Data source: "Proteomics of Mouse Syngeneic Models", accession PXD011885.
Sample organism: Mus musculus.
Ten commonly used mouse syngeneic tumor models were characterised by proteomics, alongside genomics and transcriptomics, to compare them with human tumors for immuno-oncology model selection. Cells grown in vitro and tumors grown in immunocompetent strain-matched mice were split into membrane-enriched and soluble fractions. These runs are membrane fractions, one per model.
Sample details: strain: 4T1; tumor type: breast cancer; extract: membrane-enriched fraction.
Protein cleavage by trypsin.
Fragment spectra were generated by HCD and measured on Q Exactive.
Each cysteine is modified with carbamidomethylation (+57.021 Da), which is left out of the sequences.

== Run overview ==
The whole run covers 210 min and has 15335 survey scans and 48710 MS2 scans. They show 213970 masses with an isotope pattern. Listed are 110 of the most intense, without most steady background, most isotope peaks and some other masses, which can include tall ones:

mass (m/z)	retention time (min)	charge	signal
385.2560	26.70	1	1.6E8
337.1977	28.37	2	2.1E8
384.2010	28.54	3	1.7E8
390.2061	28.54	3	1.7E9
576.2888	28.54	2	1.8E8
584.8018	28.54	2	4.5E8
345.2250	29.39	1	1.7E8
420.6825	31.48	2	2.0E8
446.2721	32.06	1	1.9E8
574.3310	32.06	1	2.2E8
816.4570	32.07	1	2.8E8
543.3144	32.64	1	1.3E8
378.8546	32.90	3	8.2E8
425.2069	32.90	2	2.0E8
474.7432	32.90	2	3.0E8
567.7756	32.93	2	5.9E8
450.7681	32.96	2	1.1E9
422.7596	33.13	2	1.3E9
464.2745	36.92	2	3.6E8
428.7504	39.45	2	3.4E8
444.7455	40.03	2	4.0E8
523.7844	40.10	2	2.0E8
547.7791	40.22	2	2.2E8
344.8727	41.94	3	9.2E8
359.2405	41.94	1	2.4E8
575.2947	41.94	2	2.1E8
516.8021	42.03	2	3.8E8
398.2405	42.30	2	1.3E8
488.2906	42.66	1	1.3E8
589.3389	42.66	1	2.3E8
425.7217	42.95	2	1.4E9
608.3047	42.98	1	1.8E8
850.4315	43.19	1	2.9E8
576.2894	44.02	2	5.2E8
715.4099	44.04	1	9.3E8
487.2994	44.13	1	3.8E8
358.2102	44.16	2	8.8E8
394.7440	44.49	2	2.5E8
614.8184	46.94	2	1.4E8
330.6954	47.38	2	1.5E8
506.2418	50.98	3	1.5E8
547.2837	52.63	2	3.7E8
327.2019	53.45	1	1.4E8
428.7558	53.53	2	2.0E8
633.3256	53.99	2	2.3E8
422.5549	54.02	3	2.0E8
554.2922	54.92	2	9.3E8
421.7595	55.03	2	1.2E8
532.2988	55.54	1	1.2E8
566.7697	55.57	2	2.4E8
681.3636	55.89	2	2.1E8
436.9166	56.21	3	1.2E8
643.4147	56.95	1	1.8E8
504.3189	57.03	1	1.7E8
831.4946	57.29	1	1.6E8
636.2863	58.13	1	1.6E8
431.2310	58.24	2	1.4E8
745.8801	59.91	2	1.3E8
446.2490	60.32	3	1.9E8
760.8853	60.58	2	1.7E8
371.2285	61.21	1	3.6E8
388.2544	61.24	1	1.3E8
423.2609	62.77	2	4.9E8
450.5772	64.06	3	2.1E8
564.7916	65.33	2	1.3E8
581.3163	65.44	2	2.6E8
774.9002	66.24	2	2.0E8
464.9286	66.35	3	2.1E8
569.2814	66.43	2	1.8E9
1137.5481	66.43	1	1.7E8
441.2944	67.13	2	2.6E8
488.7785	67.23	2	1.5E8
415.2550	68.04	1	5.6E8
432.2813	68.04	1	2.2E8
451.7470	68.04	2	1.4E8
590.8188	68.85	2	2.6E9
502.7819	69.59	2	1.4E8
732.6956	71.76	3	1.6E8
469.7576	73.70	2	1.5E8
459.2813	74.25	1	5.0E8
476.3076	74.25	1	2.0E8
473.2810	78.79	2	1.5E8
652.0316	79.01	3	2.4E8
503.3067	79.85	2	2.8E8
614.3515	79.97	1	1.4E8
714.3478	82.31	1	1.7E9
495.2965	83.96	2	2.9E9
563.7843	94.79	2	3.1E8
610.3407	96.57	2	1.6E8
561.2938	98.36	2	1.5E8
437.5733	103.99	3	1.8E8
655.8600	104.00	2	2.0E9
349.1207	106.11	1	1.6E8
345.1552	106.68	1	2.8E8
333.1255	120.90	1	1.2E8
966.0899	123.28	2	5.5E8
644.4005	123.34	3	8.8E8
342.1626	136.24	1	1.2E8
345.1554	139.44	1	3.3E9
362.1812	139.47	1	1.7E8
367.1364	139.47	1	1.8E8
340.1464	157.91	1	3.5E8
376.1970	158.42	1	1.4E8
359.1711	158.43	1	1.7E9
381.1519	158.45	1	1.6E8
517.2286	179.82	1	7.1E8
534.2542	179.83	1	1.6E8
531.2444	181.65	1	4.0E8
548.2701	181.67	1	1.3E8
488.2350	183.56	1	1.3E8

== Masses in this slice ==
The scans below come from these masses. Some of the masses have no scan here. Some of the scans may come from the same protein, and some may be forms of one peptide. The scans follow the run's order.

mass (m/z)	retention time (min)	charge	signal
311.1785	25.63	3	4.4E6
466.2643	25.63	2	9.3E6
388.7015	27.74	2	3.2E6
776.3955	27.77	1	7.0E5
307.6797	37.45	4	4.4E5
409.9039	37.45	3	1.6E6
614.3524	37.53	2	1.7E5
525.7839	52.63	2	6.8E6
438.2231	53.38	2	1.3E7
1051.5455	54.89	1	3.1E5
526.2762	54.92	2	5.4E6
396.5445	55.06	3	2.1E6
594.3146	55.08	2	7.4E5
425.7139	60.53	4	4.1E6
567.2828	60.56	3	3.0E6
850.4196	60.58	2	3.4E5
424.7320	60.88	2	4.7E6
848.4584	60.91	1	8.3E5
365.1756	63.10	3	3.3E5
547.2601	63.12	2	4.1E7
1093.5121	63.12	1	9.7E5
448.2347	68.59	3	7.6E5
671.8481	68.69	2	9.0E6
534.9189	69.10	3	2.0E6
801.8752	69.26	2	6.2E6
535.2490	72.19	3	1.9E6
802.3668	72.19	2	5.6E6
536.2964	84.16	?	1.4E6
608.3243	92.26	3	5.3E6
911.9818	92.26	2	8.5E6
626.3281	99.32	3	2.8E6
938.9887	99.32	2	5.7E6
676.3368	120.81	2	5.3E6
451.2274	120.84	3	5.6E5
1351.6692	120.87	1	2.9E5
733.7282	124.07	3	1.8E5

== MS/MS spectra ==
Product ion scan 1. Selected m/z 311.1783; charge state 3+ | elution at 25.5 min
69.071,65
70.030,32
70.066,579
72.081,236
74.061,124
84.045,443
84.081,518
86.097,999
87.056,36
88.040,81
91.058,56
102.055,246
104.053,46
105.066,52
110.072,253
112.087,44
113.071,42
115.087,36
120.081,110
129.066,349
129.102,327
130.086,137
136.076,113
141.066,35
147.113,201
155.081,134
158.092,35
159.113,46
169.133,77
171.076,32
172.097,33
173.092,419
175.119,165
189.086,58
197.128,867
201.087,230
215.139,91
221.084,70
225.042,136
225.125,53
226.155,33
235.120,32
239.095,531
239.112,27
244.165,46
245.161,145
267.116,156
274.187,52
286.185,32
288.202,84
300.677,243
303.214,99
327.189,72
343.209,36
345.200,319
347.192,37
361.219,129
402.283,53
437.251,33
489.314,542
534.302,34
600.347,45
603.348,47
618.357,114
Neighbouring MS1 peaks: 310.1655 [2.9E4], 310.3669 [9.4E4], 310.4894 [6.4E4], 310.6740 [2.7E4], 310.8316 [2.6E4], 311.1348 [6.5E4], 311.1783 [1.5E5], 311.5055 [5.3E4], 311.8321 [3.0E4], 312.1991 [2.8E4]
Identified fragments:
  72.081 imm(V)
  74.061 y1²⁺
  84.045 imm(E-H2O)
  84.081 imm(K-NH3)
  86.097 imm(L/I)
  102.055 a1
  112.087 imm(R-NH3)
  129.102 y1-H2O
  130.086 y1-NH3
  147.113 y1
  215.139 a2
  225.125 b2-H2O
  245.161 y4²⁺
  286.185 y2-NH3
  300.677 y5-H2O²⁺
  303.214 y2
  343.209 int(SVR)
  345.200 y6²⁺
  402.283 y3
  489.314 y4
  600.347 y5-H2O
  618.357 y5
Plausible peptides:
* EIAESVRK (toss-up)
* ELAESVRK (toss-up)
From: Putative gag-pol protein (gag-pol, A0A346I7J8)

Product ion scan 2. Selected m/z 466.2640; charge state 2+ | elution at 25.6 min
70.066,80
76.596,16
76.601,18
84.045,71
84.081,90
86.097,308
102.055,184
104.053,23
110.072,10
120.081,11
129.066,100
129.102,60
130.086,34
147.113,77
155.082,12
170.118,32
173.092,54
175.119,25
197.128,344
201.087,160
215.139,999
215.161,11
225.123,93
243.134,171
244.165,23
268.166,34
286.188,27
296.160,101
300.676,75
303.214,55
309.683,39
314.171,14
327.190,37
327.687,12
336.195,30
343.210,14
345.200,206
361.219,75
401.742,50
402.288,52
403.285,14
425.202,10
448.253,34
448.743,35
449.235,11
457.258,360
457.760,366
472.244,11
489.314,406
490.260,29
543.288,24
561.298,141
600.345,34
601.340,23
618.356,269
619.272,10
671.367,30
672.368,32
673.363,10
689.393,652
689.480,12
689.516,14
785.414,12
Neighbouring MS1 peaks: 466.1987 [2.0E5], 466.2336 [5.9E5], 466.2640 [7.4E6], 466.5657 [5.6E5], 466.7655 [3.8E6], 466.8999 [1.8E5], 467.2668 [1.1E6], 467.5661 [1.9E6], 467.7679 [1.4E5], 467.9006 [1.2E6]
Identified fragments:
  84.045 imm(E-H2O)
  84.081 imm(K-NH3)
  86.097 imm(L/I)
  102.055 a1
  129.102 y1-H2O
  130.086 y1-NH3
  147.113 y1
  173.092 int(AE-CO)
  201.087 int(AE)
  215.139 a2
  225.123 b2-H2O
  243.134 b2
  286.188 y2-NH3
  296.160 b3-H2O
  300.676 y5-H2O²⁺
  303.214 y2
  309.683 y5²⁺
  314.171 b3
  336.195 y6-H2O²⁺
  343.210 int(SVR)
  345.200 y6²⁺
  401.742 y7²⁺
  425.202 b4-H2O
  457.258 precursor-H2O²⁺
  457.760 precursor-H2O²⁺+i
  489.314 y4
  600.345 y5-H2O
  618.356 y5
  672.368 y6-NH3
  689.393 y6
  785.414 b7
Plausible peptides:
* EIAESVRK (toss-up)
* ELAESVRK (toss-up)
From: Putative gag-pol protein (gag-pol, A0A346I7J8)

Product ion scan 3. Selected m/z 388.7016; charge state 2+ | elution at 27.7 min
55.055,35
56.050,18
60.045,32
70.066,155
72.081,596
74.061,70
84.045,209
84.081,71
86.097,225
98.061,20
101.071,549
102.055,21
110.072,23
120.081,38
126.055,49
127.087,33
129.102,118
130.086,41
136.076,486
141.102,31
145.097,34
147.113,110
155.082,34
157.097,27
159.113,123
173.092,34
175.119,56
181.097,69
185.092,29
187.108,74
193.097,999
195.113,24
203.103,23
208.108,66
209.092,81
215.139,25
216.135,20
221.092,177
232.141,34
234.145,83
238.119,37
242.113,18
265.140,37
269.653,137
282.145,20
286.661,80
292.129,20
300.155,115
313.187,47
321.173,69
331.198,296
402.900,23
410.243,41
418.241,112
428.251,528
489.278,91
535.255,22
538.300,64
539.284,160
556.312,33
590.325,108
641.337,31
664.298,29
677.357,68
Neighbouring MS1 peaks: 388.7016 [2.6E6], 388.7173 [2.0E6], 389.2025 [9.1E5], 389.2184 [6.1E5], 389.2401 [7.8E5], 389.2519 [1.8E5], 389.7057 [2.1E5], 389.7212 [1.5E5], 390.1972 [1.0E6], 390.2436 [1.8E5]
Identified fragments:
  60.045 imm(S)
  70.066 imm(P)
  84.045 imm(Q-NH3)
  84.081 imm(K-NH3)
  101.071 imm(Q)
  129.102 y1-H2O
  130.086 y1-NH3
  136.076 imm(Y)
  147.113 y1
  157.097 int(PS-CO)
  185.092 int(PS)
  193.097 a2
  195.113 int(PP)
  216.135 y2-H2O
  221.092 b2
  234.145 y2
  269.653 y5-H2O²⁺
  282.145 int(PPS)
  292.129 int(YQ)
  313.187 y3-H2O
  331.198 y3
  410.243 y4-H2O
  428.251 y4
  538.300 y5-H2O
  539.284 y5-NH3
  556.312 y5
Plausible peptides:
* GYQPPSK (near certain)
From: Putative gag-pol protein (gag-pol, A0A346I7J8)

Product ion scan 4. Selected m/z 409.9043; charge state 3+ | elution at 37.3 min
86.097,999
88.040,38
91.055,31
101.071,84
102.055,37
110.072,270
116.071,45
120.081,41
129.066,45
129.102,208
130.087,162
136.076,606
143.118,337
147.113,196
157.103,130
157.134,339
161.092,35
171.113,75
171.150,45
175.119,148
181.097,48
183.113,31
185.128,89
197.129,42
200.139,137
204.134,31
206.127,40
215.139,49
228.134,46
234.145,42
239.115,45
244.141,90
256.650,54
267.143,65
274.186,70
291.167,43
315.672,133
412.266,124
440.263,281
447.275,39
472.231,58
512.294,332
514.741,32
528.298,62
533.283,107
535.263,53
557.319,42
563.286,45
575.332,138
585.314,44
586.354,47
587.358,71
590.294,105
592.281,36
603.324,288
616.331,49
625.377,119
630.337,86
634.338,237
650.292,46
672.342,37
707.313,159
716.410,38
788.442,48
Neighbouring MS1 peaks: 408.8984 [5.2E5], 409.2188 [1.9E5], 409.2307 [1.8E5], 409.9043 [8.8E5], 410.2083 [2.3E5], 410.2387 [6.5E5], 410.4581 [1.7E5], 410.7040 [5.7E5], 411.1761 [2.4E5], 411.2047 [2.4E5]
Identified fragments:
  86.097 imm(L/I)
  110.072 imm(H)
  136.076 imm(Y)
  175.119 y1
  197.129 int(PV)
  206.127 y3²⁺
  215.139 int(IT)
  239.115 int(TH)
  244.141 b2
  256.650 y4²⁺
  274.186 y2
  412.266 a4
  440.263 b4
  512.294 y4
  575.332 a5
  585.314 b5-H2O
  603.324 b5
  625.377 y5
  716.410 b6
  788.442 y6
Plausible peptides:
* RSPVYITHVR (near certain)
From: Putative gag-pol protein (gag-pol, A0A346I7J8)

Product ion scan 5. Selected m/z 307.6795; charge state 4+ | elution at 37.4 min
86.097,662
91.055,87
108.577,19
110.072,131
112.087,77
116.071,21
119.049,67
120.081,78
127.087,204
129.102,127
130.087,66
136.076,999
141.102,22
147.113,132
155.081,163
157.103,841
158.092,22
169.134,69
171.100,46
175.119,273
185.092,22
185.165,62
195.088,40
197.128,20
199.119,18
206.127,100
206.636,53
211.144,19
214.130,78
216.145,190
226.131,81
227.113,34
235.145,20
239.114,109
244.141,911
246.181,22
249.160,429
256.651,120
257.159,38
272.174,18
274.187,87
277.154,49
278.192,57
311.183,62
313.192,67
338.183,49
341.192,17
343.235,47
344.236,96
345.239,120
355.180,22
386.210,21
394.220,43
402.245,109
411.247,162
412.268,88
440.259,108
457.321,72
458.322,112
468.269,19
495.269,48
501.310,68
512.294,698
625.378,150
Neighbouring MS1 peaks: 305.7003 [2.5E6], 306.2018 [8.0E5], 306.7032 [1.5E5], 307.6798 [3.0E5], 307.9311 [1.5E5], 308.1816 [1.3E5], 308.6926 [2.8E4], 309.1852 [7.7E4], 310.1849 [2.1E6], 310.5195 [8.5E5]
Same neutral mass as scan 4, at another charge and at about the same time. Shared peaks include scan 4's b2, b4, y1, y2, y3²⁺, y4, y4²⁺ and y5.
Identified fragments:
  86.097 imm(L/I)
  110.072 imm(H)
  112.087 imm(R-NH3)
  136.076 imm(Y)
  158.092 y1-NH3
  169.134 int(PV-CO)
  171.100 b3²⁺
  175.119 y1
  185.092 int(SP)
  197.128 int(PV)
  206.127 y3²⁺
  216.145 a2
  226.131 b2-H2O
  227.113 b2-NH3
  239.114 int(TH)
  244.141 b2
  249.160 int(YI-CO)
  256.651 y4²⁺
  257.159 y2-NH3
  274.187 y2
  277.154 int(YI)
  313.192 y5²⁺
  338.183 int(THV)
  341.192 b3
  386.210 y6-NH3²⁺
  394.220 y3-NH3
  411.247 y3
  412.268 a4
  440.259 b4
  495.269 y4-NH3
  512.294 y4
  625.378 y5
Plausible peptides:
* RSPVYITHVR (near certain)
From: Putative gag-pol protein (gag-pol, A0A346I7J8)

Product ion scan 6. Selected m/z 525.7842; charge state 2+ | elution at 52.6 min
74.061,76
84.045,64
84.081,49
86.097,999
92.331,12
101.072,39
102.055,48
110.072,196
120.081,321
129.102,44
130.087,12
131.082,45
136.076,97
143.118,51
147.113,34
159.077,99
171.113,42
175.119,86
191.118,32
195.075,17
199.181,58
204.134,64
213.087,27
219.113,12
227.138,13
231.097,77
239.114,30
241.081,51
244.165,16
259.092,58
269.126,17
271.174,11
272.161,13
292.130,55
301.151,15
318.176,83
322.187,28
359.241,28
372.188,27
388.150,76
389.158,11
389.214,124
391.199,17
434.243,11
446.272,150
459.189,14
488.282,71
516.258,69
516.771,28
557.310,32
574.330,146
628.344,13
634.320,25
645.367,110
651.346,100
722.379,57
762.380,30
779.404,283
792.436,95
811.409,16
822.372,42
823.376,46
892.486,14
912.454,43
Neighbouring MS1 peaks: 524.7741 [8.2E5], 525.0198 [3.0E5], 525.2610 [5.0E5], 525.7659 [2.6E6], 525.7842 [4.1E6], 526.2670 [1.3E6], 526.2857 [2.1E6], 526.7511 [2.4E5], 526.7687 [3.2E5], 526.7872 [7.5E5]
Identified fragments:
  74.061 a1
  84.081 imm(K-NH3)
  86.097 imm(L/I)
  129.102 y1-H2O
  130.087 y1-NH3
  131.082 a2
  136.076 imm(Y)
  143.118 int(GI-CO)
  147.113 y1
  159.077 b2
  171.113 int(GI)
  204.134 y2
  244.165 a3
  272.161 b3
  292.130 int(GAY)
  301.151 y3-NH3
  318.176 y3
  372.188 y4-NH3
  389.214 y4
  391.199 int(GAYV)
  488.282 y5
  516.771 precursor-H2O²⁺
  634.320 y6-NH3
  651.346 y6
  722.379 y7
  762.380 y8-NH3
  779.404 y8
  892.486 y9
Plausible peptides:
* TGIGAYVANGK (near certain)
From: Putative gag-pol protein (gag-pol, A0A346I7J8)

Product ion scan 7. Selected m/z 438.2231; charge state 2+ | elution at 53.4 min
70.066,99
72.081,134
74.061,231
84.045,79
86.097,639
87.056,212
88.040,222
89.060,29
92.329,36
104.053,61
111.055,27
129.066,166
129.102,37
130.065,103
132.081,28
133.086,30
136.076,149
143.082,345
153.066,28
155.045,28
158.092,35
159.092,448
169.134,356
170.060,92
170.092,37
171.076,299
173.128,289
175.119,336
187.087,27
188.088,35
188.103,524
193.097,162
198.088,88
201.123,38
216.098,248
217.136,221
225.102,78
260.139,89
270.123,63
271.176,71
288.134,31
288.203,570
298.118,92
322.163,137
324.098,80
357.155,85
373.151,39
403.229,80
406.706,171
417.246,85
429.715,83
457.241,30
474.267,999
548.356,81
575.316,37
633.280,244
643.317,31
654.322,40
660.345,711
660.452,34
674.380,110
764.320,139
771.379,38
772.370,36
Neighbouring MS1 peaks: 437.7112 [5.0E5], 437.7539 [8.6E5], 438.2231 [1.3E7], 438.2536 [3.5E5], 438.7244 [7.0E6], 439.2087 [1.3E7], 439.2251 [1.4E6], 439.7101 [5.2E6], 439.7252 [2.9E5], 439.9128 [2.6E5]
Identified fragments:
  74.061 imm(T)
  84.045 imm(E-H2O)
  86.097 imm(L/I)
  87.056 a1
  158.092 y1-NH3
  159.092 imm(W)
  175.119 y1
  188.103 a2
  198.088 b2-H2O
  216.098 b2
  260.139 int(TW-CO)
  270.123 int(TW-H2O)
  271.176 y2-NH3
  288.134 int(TW)
  288.203 y2
  322.163 y5-NH3²⁺
  373.151 int(WGE)
  417.246 y3
  457.241 y4-NH3
  474.267 y4
  643.317 y5-NH3
  660.345 y5
Plausible peptides:
* NTWGEIR (near certain)
From: Putative gag-pol protein (gag-pol, A0A346I7J8)

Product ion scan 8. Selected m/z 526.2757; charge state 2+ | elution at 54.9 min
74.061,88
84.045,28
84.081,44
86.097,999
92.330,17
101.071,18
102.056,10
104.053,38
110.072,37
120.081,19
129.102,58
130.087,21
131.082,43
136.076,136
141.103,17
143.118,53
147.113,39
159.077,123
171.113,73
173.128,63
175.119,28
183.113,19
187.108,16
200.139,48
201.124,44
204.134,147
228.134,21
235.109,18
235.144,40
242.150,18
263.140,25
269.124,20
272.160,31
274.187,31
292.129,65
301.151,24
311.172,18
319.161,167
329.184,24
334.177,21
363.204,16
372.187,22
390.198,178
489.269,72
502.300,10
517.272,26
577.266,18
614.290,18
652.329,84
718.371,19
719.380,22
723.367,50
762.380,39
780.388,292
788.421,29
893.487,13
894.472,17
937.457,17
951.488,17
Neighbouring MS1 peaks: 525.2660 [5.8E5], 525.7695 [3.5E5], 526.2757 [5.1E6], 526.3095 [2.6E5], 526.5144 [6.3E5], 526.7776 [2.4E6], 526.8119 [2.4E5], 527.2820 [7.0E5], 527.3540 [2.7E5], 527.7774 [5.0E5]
Against scan 6, this peptide measures about 0.98 Da heavier. Recurring here: scan 6's b2, b3, y1 and y2. Shifted by that mass: that scan's y3 to 319.161, y4 to 390.198, y5 to 489.269, y6 to 652.329, y7 to 723.367.
Identified fragments:
  74.061 a1
  84.081 imm(K-NH3)
  86.097 imm(L/I)
  129.102 y1-H2O
  130.087 y1-NH3
  131.082 a2
  136.076 imm(Y)
  143.118 int(GI-CO)
  147.113 y1
  159.077 b2
  171.113 int(GI)
  187.108 y2-NH3
  204.134 y2
  228.134 int(GIG)
  235.109 int(AY)
  235.144 int(YV-CO)
  242.150 int(IGA)
  263.140 int(YV)
  272.160 b3
  292.129 int(GAY)
  301.151 y3-H2O
  311.172 b4-H2O
  319.161 y3
  329.184 b4
  334.177 int(AYV)
  372.187 y4-H2O
  390.198 y4
  489.269 y5
  517.272 precursor-H2O²⁺
  652.329 y6
  723.367 y7
  780.388 y8
Plausible peptides:
* TGIGAYVAN[+0.9840]GK (near certain)
From: Putative gag-pol protein (gag-pol, A0A346I7J8)

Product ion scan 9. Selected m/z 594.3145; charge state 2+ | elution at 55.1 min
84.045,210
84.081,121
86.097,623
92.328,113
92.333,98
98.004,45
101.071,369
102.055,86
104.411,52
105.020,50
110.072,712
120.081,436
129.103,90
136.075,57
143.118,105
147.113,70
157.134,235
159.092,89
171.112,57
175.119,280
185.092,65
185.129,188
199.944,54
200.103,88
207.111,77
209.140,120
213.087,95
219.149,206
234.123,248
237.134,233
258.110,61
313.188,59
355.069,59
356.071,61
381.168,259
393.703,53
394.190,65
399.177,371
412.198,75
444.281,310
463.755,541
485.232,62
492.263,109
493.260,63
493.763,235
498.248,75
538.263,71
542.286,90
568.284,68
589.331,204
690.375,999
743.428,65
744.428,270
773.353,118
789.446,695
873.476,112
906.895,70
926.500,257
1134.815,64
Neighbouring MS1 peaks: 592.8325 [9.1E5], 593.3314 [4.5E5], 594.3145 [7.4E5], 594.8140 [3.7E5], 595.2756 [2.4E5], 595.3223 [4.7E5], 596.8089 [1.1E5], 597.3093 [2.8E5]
Identified fragments:
  84.045 imm(E-H2O)
  86.097 imm(L/I)
  102.055 imm(E)
  110.072 imm(H)
  120.081 imm(F)
  175.119 y1
  209.140 int(HV-CO)
  234.123 a2
  237.134 int(HV)
  381.168 b3-H2O
  399.177 b3
  463.755 y8²⁺
  498.248 b4
  589.331 y5
  690.375 y6
  789.446 y7
  926.500 y8
Plausible peptides:
* NFHVTAETLR (near certain)
From: Putative gag-pol protein (gag-pol, A0A346I7J8)

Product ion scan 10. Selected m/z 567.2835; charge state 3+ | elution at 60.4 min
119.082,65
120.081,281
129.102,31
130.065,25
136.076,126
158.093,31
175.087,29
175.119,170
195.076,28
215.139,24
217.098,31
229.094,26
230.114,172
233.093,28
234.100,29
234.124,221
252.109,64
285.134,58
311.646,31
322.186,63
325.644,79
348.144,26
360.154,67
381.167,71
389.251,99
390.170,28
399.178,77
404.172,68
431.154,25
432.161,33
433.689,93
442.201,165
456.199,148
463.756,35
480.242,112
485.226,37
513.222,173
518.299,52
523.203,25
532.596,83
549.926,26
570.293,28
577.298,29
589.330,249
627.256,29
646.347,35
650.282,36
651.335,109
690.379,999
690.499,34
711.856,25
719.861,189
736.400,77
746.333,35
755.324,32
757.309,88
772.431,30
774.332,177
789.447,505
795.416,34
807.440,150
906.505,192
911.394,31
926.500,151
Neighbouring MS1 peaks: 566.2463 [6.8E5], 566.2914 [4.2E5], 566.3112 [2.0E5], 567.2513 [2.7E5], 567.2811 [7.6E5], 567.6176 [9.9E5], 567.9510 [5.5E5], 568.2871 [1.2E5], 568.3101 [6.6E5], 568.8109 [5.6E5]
Relative to scan 9, this peptide measures about 512.21 Da heavier. Shared peaks include that scan's b3, y1, y5, y6, y7, y8 and y8²⁺.
Identified fragments:
  120.081 imm(F)
  158.093 y1-NH3
  175.119 y1
  215.139 int(TL)
  229.094 int(NN)
  234.124 a2
  252.109 int(HN)
  285.134 int(FH)
  381.167 b3-H2O
  389.251 y3
  399.178 b3
  456.199 b7²⁺
  463.756 y8²⁺
  480.242 y12³⁺
  485.226 a4
  513.222 b4
  518.299 y4
  589.330 y5
  651.335 y11²⁺
  690.379 y6
  719.861 y12²⁺
  746.333 a6
  757.309 b6-NH3
  774.332 b6
  789.447 y7
  911.394 b7
  926.500 y8
Plausible peptides:
* NFHNNFHVTAETLR (near certain)
From: Putative gag-pol protein (gag-pol, A0A346I7J8)

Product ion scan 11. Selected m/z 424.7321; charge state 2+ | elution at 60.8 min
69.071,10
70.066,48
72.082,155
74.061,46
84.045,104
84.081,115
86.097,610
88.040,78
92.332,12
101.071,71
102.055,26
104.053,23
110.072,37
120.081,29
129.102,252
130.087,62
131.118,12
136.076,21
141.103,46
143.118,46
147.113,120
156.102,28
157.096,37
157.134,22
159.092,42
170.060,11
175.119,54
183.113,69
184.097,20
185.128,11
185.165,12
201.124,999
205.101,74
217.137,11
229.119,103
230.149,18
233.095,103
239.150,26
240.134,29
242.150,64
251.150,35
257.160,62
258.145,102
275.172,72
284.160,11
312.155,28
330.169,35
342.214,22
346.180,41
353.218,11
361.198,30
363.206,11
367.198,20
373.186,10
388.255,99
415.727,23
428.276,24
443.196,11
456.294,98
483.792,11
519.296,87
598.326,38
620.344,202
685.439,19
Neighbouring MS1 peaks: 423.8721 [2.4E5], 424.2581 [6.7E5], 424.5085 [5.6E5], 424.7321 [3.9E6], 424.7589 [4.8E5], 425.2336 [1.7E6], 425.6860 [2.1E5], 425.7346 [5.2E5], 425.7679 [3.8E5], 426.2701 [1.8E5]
Identified fragments:
  74.061 imm(T)
  84.045 imm(Q-NH3)
  84.081 imm(K-NH3)
  86.097 imm(L/I)
  88.040 a1
  101.071 imm(Q)
  104.053 imm(M)
  129.102 y1-H2O
  130.087 y1-NH3
  147.113 y1
  201.124 a2
  205.101 int(TM-CO)
  229.119 b2
  233.095 int(TM)
  242.150 int(LQ)
  257.160 y2-H2O
  258.145 y2-NH3
  275.172 y2
  312.155 b3-H2O
  330.169 b3
  346.180 int(LTM)
  388.255 y3
  415.727 precursor-H2O²⁺
  443.196 b4-H2O
  519.296 y4
  620.344 y5
Plausible peptides:
* DLTMLQK (near certain)
From: Putative gag-pol protein (gag-pol, A0A346I7J8)

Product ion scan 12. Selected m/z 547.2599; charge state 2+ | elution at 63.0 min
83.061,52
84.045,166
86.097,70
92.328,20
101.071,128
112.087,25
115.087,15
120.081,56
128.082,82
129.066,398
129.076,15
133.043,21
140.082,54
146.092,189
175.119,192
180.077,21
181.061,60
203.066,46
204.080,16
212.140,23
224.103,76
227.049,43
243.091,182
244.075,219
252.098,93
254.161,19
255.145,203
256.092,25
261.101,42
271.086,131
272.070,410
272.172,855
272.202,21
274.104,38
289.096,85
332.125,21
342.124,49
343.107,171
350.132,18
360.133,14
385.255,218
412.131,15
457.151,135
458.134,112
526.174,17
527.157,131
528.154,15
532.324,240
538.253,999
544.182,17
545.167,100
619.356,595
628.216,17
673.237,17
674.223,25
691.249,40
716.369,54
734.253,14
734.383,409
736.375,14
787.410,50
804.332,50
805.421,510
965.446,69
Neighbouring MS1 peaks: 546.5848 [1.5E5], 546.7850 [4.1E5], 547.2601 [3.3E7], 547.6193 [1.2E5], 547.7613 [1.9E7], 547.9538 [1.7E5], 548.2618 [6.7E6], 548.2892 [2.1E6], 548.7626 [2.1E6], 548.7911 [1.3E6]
Identified fragments:
  84.045 imm(Q-NH3)
  86.097 imm(L/I)
  101.071 a1
  112.087 imm(R-NH3)
  120.081 imm(F)
  133.043 imm(C(cam))
  175.119 y1
  203.066 int(DS)
  254.161 y2-H2O
  255.145 y2-NH3
  256.092 int(ADS-H2O)
  261.101 a2
  271.086 b2-H2O
  272.070 b2-NH3
  272.172 y2
  274.104 int(ADS)
  289.096 b2
  332.125 int(DSF-H2O)
  342.124 b3-H2O
  343.107 b3-NH3
  350.132 int(DSF)
  360.133 b3
  385.255 y3
  457.151 b4-H2O
  458.134 b4-NH3
  532.324 y4
  538.253 precursor-H2O²⁺
  544.182 b5-H2O
  545.167 b5-NH3
  619.356 y5
  691.249 b6-H2O
  716.369 y6-H2O
  734.383 y6
  787.410 y7-H2O
  804.332 b7-H2O
  805.421 y7
  965.446 y8
Plausible peptides:
* QCADSFIPR (near certain)
From: Putative gag-pol protein (gag-pol, A0A346I7J8)

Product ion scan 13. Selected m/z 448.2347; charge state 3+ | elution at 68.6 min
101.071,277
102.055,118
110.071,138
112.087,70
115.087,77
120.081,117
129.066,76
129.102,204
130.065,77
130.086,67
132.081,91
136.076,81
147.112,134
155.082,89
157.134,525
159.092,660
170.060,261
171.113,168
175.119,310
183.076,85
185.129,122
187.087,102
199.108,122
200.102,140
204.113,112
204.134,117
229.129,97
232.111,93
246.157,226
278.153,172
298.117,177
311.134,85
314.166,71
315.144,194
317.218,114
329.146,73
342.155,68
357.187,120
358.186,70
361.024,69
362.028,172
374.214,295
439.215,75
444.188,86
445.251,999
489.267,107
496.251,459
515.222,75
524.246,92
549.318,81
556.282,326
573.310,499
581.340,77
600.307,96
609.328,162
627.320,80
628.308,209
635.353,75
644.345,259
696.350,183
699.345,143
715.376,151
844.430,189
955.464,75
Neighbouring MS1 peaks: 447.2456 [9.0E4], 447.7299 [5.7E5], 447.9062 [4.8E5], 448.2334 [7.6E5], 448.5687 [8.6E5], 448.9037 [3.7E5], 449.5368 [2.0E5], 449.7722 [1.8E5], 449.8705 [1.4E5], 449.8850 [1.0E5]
Identified fragments:
  101.071 imm(Q)
  102.055 imm(E)
  112.087 imm(R-NH3)
  157.134 a2
  159.092 imm(W)
  175.119 y1
  185.129 b2
  200.102 int(AQ)
  229.129 y2-NH3
  246.157 y2
  311.134 int(QEA-H2O)
  314.166 y6-NH3²⁺
  315.144 int(WQ)
  329.146 int(QEA)
  357.187 y3-NH3
  374.214 y3
  444.188 int(WQE)
  445.251 y4
  515.222 int(WQEA)
  556.282 y5-NH3
  573.310 y5
  627.320 y6-NH3
  628.308 b5
  644.345 y6
  699.345 b6
  844.430 y8
  955.464 y9-NH3
Plausible peptides:
* ALWQEAAQAQAR (near certain)
From: Putative gag-pol protein (gag-pol, A0A346I7J8)

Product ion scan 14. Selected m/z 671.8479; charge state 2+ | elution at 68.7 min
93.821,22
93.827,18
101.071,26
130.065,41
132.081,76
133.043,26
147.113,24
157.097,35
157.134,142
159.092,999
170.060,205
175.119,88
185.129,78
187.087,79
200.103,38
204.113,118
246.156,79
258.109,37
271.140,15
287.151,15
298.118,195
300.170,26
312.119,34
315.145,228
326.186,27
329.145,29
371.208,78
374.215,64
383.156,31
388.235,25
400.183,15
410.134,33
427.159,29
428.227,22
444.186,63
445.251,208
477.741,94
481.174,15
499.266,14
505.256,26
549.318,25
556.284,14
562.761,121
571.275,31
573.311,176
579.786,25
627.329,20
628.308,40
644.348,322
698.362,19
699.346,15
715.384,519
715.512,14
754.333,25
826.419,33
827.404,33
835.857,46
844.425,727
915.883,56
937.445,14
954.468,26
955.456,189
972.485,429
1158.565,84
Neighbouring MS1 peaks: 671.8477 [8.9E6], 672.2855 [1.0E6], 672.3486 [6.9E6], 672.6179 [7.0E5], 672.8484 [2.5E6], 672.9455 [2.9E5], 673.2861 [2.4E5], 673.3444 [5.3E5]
Same neutral mass as scan 13, in a different charge state and at about the same time. Recurring here: scan 13's b6, y1, y2, y3, y4, y5, y6 and y8.
Identified fragments:
  101.071 imm(Q)
  157.134 a2
  159.092 imm(W)
  175.119 y1
  185.129 b2
  200.103 int(AQ)
  246.156 y2
  258.109 int(QE)
  271.140 int(AAQ)
  287.151 int(WQ-CO)
  300.170 int(LW)
  315.145 int(WQ)
  329.145 int(QEA)
  371.208 b3
  374.215 y3
  400.183 int(QEAA)
  428.227 y4-NH3
  444.186 int(WQE)
  445.251 y4
  477.741 y9-H2O²⁺
  499.266 b4
  556.284 y5-NH3
  571.275 y10-NH3²⁺
  573.311 y5
  579.786 y10²⁺
  628.308 b5
  644.348 y6
  698.362 y7-NH3
  699.346 b6
  715.384 y7
  826.419 y8-H2O
  827.404 y8-NH3
  844.425 y8
  954.468 y9-H2O
  955.456 y9-NH3
  972.485 y9
  1158.565 y10
Plausible peptides:
* ALWQEAAQAQAR (near certain)
From: Putative gag-pol protein (gag-pol, A0A346I7J8)

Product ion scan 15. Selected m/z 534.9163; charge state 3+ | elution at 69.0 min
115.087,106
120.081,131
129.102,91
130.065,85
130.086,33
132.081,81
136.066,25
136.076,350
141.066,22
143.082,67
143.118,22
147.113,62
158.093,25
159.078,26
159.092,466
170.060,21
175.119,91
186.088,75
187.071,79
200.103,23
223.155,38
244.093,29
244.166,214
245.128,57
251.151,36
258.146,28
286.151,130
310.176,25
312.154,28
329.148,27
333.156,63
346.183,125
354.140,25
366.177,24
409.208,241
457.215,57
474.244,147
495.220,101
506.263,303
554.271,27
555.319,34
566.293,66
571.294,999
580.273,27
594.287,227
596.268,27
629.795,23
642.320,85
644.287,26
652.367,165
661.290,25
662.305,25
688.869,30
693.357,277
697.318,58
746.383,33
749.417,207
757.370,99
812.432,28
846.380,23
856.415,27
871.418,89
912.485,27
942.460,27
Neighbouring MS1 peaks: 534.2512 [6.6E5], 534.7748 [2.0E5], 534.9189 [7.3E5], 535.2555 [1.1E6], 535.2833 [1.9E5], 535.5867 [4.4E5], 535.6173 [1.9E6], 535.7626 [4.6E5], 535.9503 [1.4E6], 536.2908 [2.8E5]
Identified fragments:
  115.087 a2
  120.081 imm(F)
  143.082 b2
  158.093 y1-NH3
  159.078 int(GE-CO)
  159.092 imm(W)
  175.119 y1
  186.088 int(GQ)
  187.071 int(GE)
  200.103 b3
  244.093 int(GEG)
  286.151 y5²⁺
  329.148 b4
  333.156 int(GQF)
  346.183 y3
  457.215 y4-NH3
  474.244 y4
  554.271 y5-NH3
  571.294 y5
  661.290 b7
  757.370 y6
  846.380 b9
  871.418 y7
  942.460 y8
Plausible peptides:
* AAGEGQFANWPQGNR (very likely)
From: Putative gag-pol protein (gag-pol, A0A346I7J8)
Likely also present: HIDEVVYPPPVDPK (3+), giving y1 147.113, y2 244.166, b2 251.151, b3 366.177, b4 495.220, b5 594.287, y6 652.367, b6 693.357, y7 749.417, b7 856.415, y8 912.485

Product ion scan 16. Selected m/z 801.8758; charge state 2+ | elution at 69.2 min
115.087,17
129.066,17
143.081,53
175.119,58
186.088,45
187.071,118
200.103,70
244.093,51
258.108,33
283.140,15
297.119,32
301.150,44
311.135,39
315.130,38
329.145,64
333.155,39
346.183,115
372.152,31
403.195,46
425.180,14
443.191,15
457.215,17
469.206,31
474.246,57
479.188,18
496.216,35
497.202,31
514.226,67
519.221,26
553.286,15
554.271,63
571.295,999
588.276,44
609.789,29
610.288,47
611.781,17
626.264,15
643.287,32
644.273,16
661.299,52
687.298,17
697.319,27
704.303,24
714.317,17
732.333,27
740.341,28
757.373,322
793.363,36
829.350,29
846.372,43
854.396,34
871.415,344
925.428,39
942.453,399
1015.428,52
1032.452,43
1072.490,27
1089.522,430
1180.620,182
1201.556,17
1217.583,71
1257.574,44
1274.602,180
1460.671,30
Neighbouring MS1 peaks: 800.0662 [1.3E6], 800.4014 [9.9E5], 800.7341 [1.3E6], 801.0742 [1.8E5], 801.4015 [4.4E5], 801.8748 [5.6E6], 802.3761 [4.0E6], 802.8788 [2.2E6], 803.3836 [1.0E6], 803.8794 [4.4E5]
Same neutral mass as scan 15, in a different charge state and at about the same time. Shared peaks include that scan's b9, y1, y3, y4, y5, y6, y7 and y8.
Identified fragments:
  115.087 a2
  129.066 int(AG)
  143.081 b2
  175.119 y1
  186.088 int(GQ)
  187.071 int(GE)
  200.103 b3
  244.093 int(GEG)
  258.108 int(AGE)
  283.140 int(PQG)
  297.119 int(EGQ-H2O)
  301.150 a4
  311.135 b4-H2O
  315.130 int(EGQ)
  329.145 b4
  333.155 int(GQF)
  346.183 y3
  372.152 int(GEGQ)
  457.215 y4-NH3
  474.246 y4
  496.216 b6-H2O
  497.202 b6-NH3
  514.226 b6
  554.271 y5-NH3
  571.295 y5
  643.287 b7-H2O
  644.273 b7-NH3
  661.299 b7
  714.317 b8-H2O
  732.333 b8
  740.341 y6-NH3
  757.373 y6
  793.363 precursor-NH3²⁺
  829.350 b9-NH3
  846.372 b9
  854.396 y7-NH3
  871.415 y7
  925.428 y8-NH3
  942.453 y8
  1015.428 b10-NH3
  1032.452 b10
  1072.490 y9-NH3
  1089.522 y9
  1217.583 y10
  1257.574 b12
  1274.602 y11
  1460.671 y13
Plausible peptides:
* AAGEGQFANWPQGNR (near certain)
From: Putative gag-pol protein (gag-pol, A0A346I7J8)

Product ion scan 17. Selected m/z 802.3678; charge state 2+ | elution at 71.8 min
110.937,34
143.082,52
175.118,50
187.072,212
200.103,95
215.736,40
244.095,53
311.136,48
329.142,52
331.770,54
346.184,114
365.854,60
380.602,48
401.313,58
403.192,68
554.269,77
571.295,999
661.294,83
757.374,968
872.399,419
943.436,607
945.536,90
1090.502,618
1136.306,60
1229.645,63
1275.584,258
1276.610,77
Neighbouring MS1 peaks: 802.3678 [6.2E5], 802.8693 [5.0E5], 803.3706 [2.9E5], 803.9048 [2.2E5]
Compared with scan 16, this peptide measures about 0.98 Da heavier. The peaks in common include scan 16's b2, b3, b4, b7, y1, y3, y5 and y6. Moved by the same mass: that scan's y7 to 872.399, y8 to 943.436, y9 to 1090.502, y11 to 1275.584.
Identified fragments:
  143.082 b2
  175.118 y1
  187.072 int(GE)
  200.103 b3
  244.095 int(GEG)
  311.136 b4-H2O
  329.142 b4
  346.184 y3
  554.269 y5-NH3
  571.295 y5
  661.294 b7
  757.374 y6
  872.399 y7
  943.436 y8
  1090.502 y9
  1275.584 y11
Plausible peptides:
* AAGEGQFAN[+0.9840]WPQGNR (near certain)
From: Putative gag-pol protein (gag-pol, A0A346I7J8)

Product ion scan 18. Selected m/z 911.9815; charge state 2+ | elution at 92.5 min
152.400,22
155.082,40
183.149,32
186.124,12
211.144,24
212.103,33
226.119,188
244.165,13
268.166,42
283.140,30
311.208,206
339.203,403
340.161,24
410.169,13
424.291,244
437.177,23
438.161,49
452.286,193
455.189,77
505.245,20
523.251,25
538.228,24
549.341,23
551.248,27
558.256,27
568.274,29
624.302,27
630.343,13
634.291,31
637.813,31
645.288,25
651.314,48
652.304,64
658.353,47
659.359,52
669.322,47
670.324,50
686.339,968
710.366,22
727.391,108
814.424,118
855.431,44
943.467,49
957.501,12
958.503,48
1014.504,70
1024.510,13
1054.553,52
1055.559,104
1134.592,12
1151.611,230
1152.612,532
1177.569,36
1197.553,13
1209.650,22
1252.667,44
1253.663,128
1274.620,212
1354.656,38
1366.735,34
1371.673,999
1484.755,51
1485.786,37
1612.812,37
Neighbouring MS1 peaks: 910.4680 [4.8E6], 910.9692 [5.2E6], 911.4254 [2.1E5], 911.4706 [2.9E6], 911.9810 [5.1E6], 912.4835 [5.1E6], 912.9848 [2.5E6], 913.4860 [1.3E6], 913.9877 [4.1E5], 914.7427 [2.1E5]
Identified fragments:
  155.082 int(PG)
  183.149 a2
  211.144 b2
  226.119 int(PGA)
  268.166 b3
  311.208 a4
  339.203 b4
  424.291 a5
  452.286 b5
  549.341 b6
  558.256 int(PPYAE)
  630.343 y5
  637.813 y11²⁺
  645.288 int(PPYAES)
  686.339 y12²⁺
  710.366 y6-NH3
  727.391 y6
  814.424 y7
  855.431 y16²⁺
  943.467 y8
  1014.504 y9
  1177.569 y10
  1274.620 y11
  1354.656 y12-NH3
  1371.673 y12
  1484.755 y13
  1612.812 y15
Plausible peptides:
* LPGALPPYAESPPCVVR (near certain)
From: Putative gag-pol protein (gag-pol, A0A346I7J8)
Likely also present: DGPNALTPPPTTPEWVK (2+), giving b5 455.189, b6 568.274, y5 658.353, b7 669.322, y8 957.501, y9 1054.553, y10 1151.611

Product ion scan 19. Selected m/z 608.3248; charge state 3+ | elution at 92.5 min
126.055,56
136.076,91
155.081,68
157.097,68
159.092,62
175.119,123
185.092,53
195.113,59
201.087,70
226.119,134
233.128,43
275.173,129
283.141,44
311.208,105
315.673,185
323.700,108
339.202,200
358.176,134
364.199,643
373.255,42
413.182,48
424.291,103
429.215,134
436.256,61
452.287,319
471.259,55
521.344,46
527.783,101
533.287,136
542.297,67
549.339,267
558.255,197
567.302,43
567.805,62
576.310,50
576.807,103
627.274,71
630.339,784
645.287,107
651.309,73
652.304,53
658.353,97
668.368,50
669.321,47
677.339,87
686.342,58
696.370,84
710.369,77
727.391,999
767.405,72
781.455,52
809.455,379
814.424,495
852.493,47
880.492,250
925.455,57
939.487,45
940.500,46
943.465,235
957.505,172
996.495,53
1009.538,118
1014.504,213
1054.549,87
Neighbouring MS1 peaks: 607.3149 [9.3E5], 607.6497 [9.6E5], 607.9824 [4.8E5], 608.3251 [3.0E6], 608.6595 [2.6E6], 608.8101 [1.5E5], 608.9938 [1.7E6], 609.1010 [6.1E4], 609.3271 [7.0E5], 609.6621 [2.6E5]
Same neutral mass as scan 18, at another charge and at about the same time. Shared peaks include scan 18's b5, b6, y5, y6, y7, y8, y9 and y12²⁺.
Identified fragments:
  136.076 imm(Y)
  155.081 int(PG)
  157.097 int(SP-CO)
  175.119 y1
  185.092 int(SP)
  195.113 int(PP)
  201.087 int(AE)
  226.119 int(PGA)
  311.208 a4
  315.673 y5²⁺
  339.202 b4
  358.176 int(PPY)
  364.199 y6²⁺
  373.255 y3
  424.291 a5
  429.215 int(PPYA)
  436.256 int(PGALP)
  452.287 b5
  471.259 int(LPPY)
  521.344 a6
  533.287 y4
  549.339 b6
  558.255 int(PPYAE)
  630.339 y5
  645.287 int(PPYAES)
  677.339 y12-H2O²⁺
  686.342 y12²⁺
  710.369 y6-NH3
  727.391 y6
  809.455 b8
  814.424 y7
  852.493 a9
  880.492 b9
  925.455 y8-H2O
  943.465 y8
  996.495 y9-H2O
  1009.538 b10
  1014.504 y9
Plausible peptides:
* LPGALPPYAESPPCVVR (near certain)
From: Putative gag-pol protein (gag-pol, A0A346I7J8)

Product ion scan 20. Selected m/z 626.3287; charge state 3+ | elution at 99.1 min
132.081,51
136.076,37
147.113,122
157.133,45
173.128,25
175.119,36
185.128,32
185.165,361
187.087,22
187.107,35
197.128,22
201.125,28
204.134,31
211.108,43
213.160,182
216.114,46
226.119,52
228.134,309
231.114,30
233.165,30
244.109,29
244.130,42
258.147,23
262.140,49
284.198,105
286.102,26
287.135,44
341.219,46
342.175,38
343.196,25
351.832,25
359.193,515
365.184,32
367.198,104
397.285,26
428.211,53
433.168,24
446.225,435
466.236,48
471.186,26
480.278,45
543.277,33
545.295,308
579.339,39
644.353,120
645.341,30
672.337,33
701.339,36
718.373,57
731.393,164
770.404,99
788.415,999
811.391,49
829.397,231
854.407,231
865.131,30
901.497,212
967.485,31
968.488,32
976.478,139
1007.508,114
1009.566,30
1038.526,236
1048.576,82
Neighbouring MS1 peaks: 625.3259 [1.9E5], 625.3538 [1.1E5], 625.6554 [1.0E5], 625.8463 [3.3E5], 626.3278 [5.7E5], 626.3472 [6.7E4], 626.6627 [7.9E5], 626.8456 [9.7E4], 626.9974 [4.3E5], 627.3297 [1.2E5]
Identified fragments:
  147.113 y1
  173.128 int(IS-CO)
  187.107 int(SV)
  201.125 int(IS)
  211.108 b2-NH3
  228.134 b2
  244.130 y2-H2O
  258.147 int(LGS)
  262.140 y2
  287.135 int(TGQ)
  341.219 b3
  343.196 int(GSVV)
  359.193 y3
  428.211 y4-H2O
  446.225 y4
  543.277 b5
  545.295 y5
  644.353 y6
  701.339 b7
  731.393 y7
  770.404 y8-H2O
  788.415 y8
  811.391 b8-H2O
  829.397 b8
  901.497 y9
  976.478 b9
  1048.576 y10
Plausible peptides:
* VQISDTGQFLGSVVSPDK (near certain)
From: Putative gag-pol protein (gag-pol, A0A346I7J8)

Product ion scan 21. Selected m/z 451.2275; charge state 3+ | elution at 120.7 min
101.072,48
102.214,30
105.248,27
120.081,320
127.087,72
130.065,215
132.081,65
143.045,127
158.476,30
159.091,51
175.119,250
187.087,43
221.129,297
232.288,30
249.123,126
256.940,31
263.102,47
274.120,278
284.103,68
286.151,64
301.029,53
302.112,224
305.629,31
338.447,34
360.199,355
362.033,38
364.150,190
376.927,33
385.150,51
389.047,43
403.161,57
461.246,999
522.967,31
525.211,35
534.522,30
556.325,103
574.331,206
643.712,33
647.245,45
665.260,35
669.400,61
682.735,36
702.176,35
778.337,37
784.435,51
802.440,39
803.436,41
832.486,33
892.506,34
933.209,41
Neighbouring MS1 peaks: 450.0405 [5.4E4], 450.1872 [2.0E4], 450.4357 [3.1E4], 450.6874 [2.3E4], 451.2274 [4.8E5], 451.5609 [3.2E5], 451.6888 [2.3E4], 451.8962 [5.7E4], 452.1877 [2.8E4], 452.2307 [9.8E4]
Identified fragments:
  101.072 imm(Q)
  120.081 imm(F)
  159.091 imm(W)
  175.119 y1
  221.129 int(TF-CO)
  249.123 int(TF)
  263.102 int(FD)
  274.120 a2
  284.103 b2-H2O
  286.151 y2-NH3
  302.112 b2
  360.199 y3
  364.150 int(TFD)
  385.150 b3-H2O
  403.161 b3
  461.246 y4
  556.325 y5-H2O
  574.331 y5
  647.245 b5-H2O
  665.260 b5
  669.400 y6-H2O
  778.337 b6
  784.435 y7-H2O
  802.440 y7
Plausible peptides:
* DWTFDLLTGQR (near certain)
From: Putative gag-pol protein (gag-pol, A0A346I7J8)

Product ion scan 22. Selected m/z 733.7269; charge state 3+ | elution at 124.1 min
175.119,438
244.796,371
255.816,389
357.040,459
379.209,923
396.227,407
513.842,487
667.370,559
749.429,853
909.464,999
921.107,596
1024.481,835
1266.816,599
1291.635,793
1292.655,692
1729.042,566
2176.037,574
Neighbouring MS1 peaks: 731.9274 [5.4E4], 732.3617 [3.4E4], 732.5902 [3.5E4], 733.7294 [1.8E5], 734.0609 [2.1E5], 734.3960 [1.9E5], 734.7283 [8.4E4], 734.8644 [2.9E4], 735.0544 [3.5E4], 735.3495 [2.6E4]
Identified fragments:
  175.119 y1
  379.209 y3
  667.370 b6
  749.429 y7
  909.464 y8
  1024.481 y9
  1291.635 y12
Plausible peptides:
* TQQPLVLQGPLDCGSLLGFR (very likely)
From: Serine incorporator 2 (Serinc2, Q8K0E7)

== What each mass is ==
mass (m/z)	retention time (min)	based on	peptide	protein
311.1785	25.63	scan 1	EIAESVRK (I or L uncertain)	gag-pol
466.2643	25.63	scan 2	EIAESVRK (I or L uncertain)	gag-pol
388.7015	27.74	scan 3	GYQPPSK	gag-pol
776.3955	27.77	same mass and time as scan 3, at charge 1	GYQPPSK	gag-pol
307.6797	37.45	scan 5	RSPVYITHVR	gag-pol
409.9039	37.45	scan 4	RSPVYITHVR	gag-pol
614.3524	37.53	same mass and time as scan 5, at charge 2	RSPVYITHVR	gag-pol
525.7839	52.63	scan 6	TGIGAYVANGK	gag-pol
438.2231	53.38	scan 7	NTWGEIR	gag-pol
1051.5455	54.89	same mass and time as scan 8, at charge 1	TGIGAYVAN[+0.9840]GK	gag-pol
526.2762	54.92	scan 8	TGIGAYVAN[+0.9840]GK	gag-pol
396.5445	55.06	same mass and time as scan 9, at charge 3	NFHVTAETLR	gag-pol
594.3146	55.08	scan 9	NFHVTAETLR	gag-pol
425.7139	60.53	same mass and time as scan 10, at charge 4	NFHNNFHVTAETLR	gag-pol
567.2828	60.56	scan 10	NFHNNFHVTAETLR	gag-pol
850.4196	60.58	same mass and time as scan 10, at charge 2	NFHNNFHVTAETLR	gag-pol
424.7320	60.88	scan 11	DLTMLQK	gag-pol
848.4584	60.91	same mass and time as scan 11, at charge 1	DLTMLQK	gag-pol
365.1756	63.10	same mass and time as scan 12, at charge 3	QCADSFIPR	gag-pol
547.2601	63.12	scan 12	QCADSFIPR	gag-pol
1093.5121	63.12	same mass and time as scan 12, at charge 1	QCADSFIPR	gag-pol
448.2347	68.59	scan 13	ALWQEAAQAQAR	gag-pol
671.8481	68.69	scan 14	ALWQEAAQAQAR	gag-pol
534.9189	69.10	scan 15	AAGEGQFANWPQGNR	gag-pol
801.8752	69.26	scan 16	AAGEGQFANWPQGNR	gag-pol
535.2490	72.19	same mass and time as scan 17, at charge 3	AAGEGQFAN[+0.9840]WPQGNR	gag-pol
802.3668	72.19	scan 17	AAGEGQFAN[+0.9840]WPQGNR	gag-pol
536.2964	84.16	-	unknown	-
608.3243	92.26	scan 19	LPGALPPYAESPPCVVR	gag-pol
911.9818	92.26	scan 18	LPGALPPYAESPPCVVR	gag-pol
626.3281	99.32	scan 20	VQISDTGQFLGSVVSPDK	gag-pol
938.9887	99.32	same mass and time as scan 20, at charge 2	VQISDTGQFLGSVVSPDK	gag-pol
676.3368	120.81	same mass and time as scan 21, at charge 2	DWTFDLLTGQR	gag-pol
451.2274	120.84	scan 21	DWTFDLLTGQR	gag-pol
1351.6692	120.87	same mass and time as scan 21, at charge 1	DWTFDLLTGQR	gag-pol
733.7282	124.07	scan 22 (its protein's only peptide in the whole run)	TQQPLVLQGPLDCGSLLGFR	Serinc2 (rests on one peptide)

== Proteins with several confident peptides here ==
- Scans 1, 2, 3, 4, 5, 6, 7, 8, 9, 10, 11, 12, 13, 14, 15, 16, 17, 18, 19, 20 and 21: 14 peptides of Putative gag-pol protein (gag-pol, A0A346I7J8). These scans cover residues 77-83, 123-129, 141-172, 189-197, 229-236, 280-291, 303-313, 372-378, 399-416, 639-649, 722-731 and 767-780 of its 1067 residues.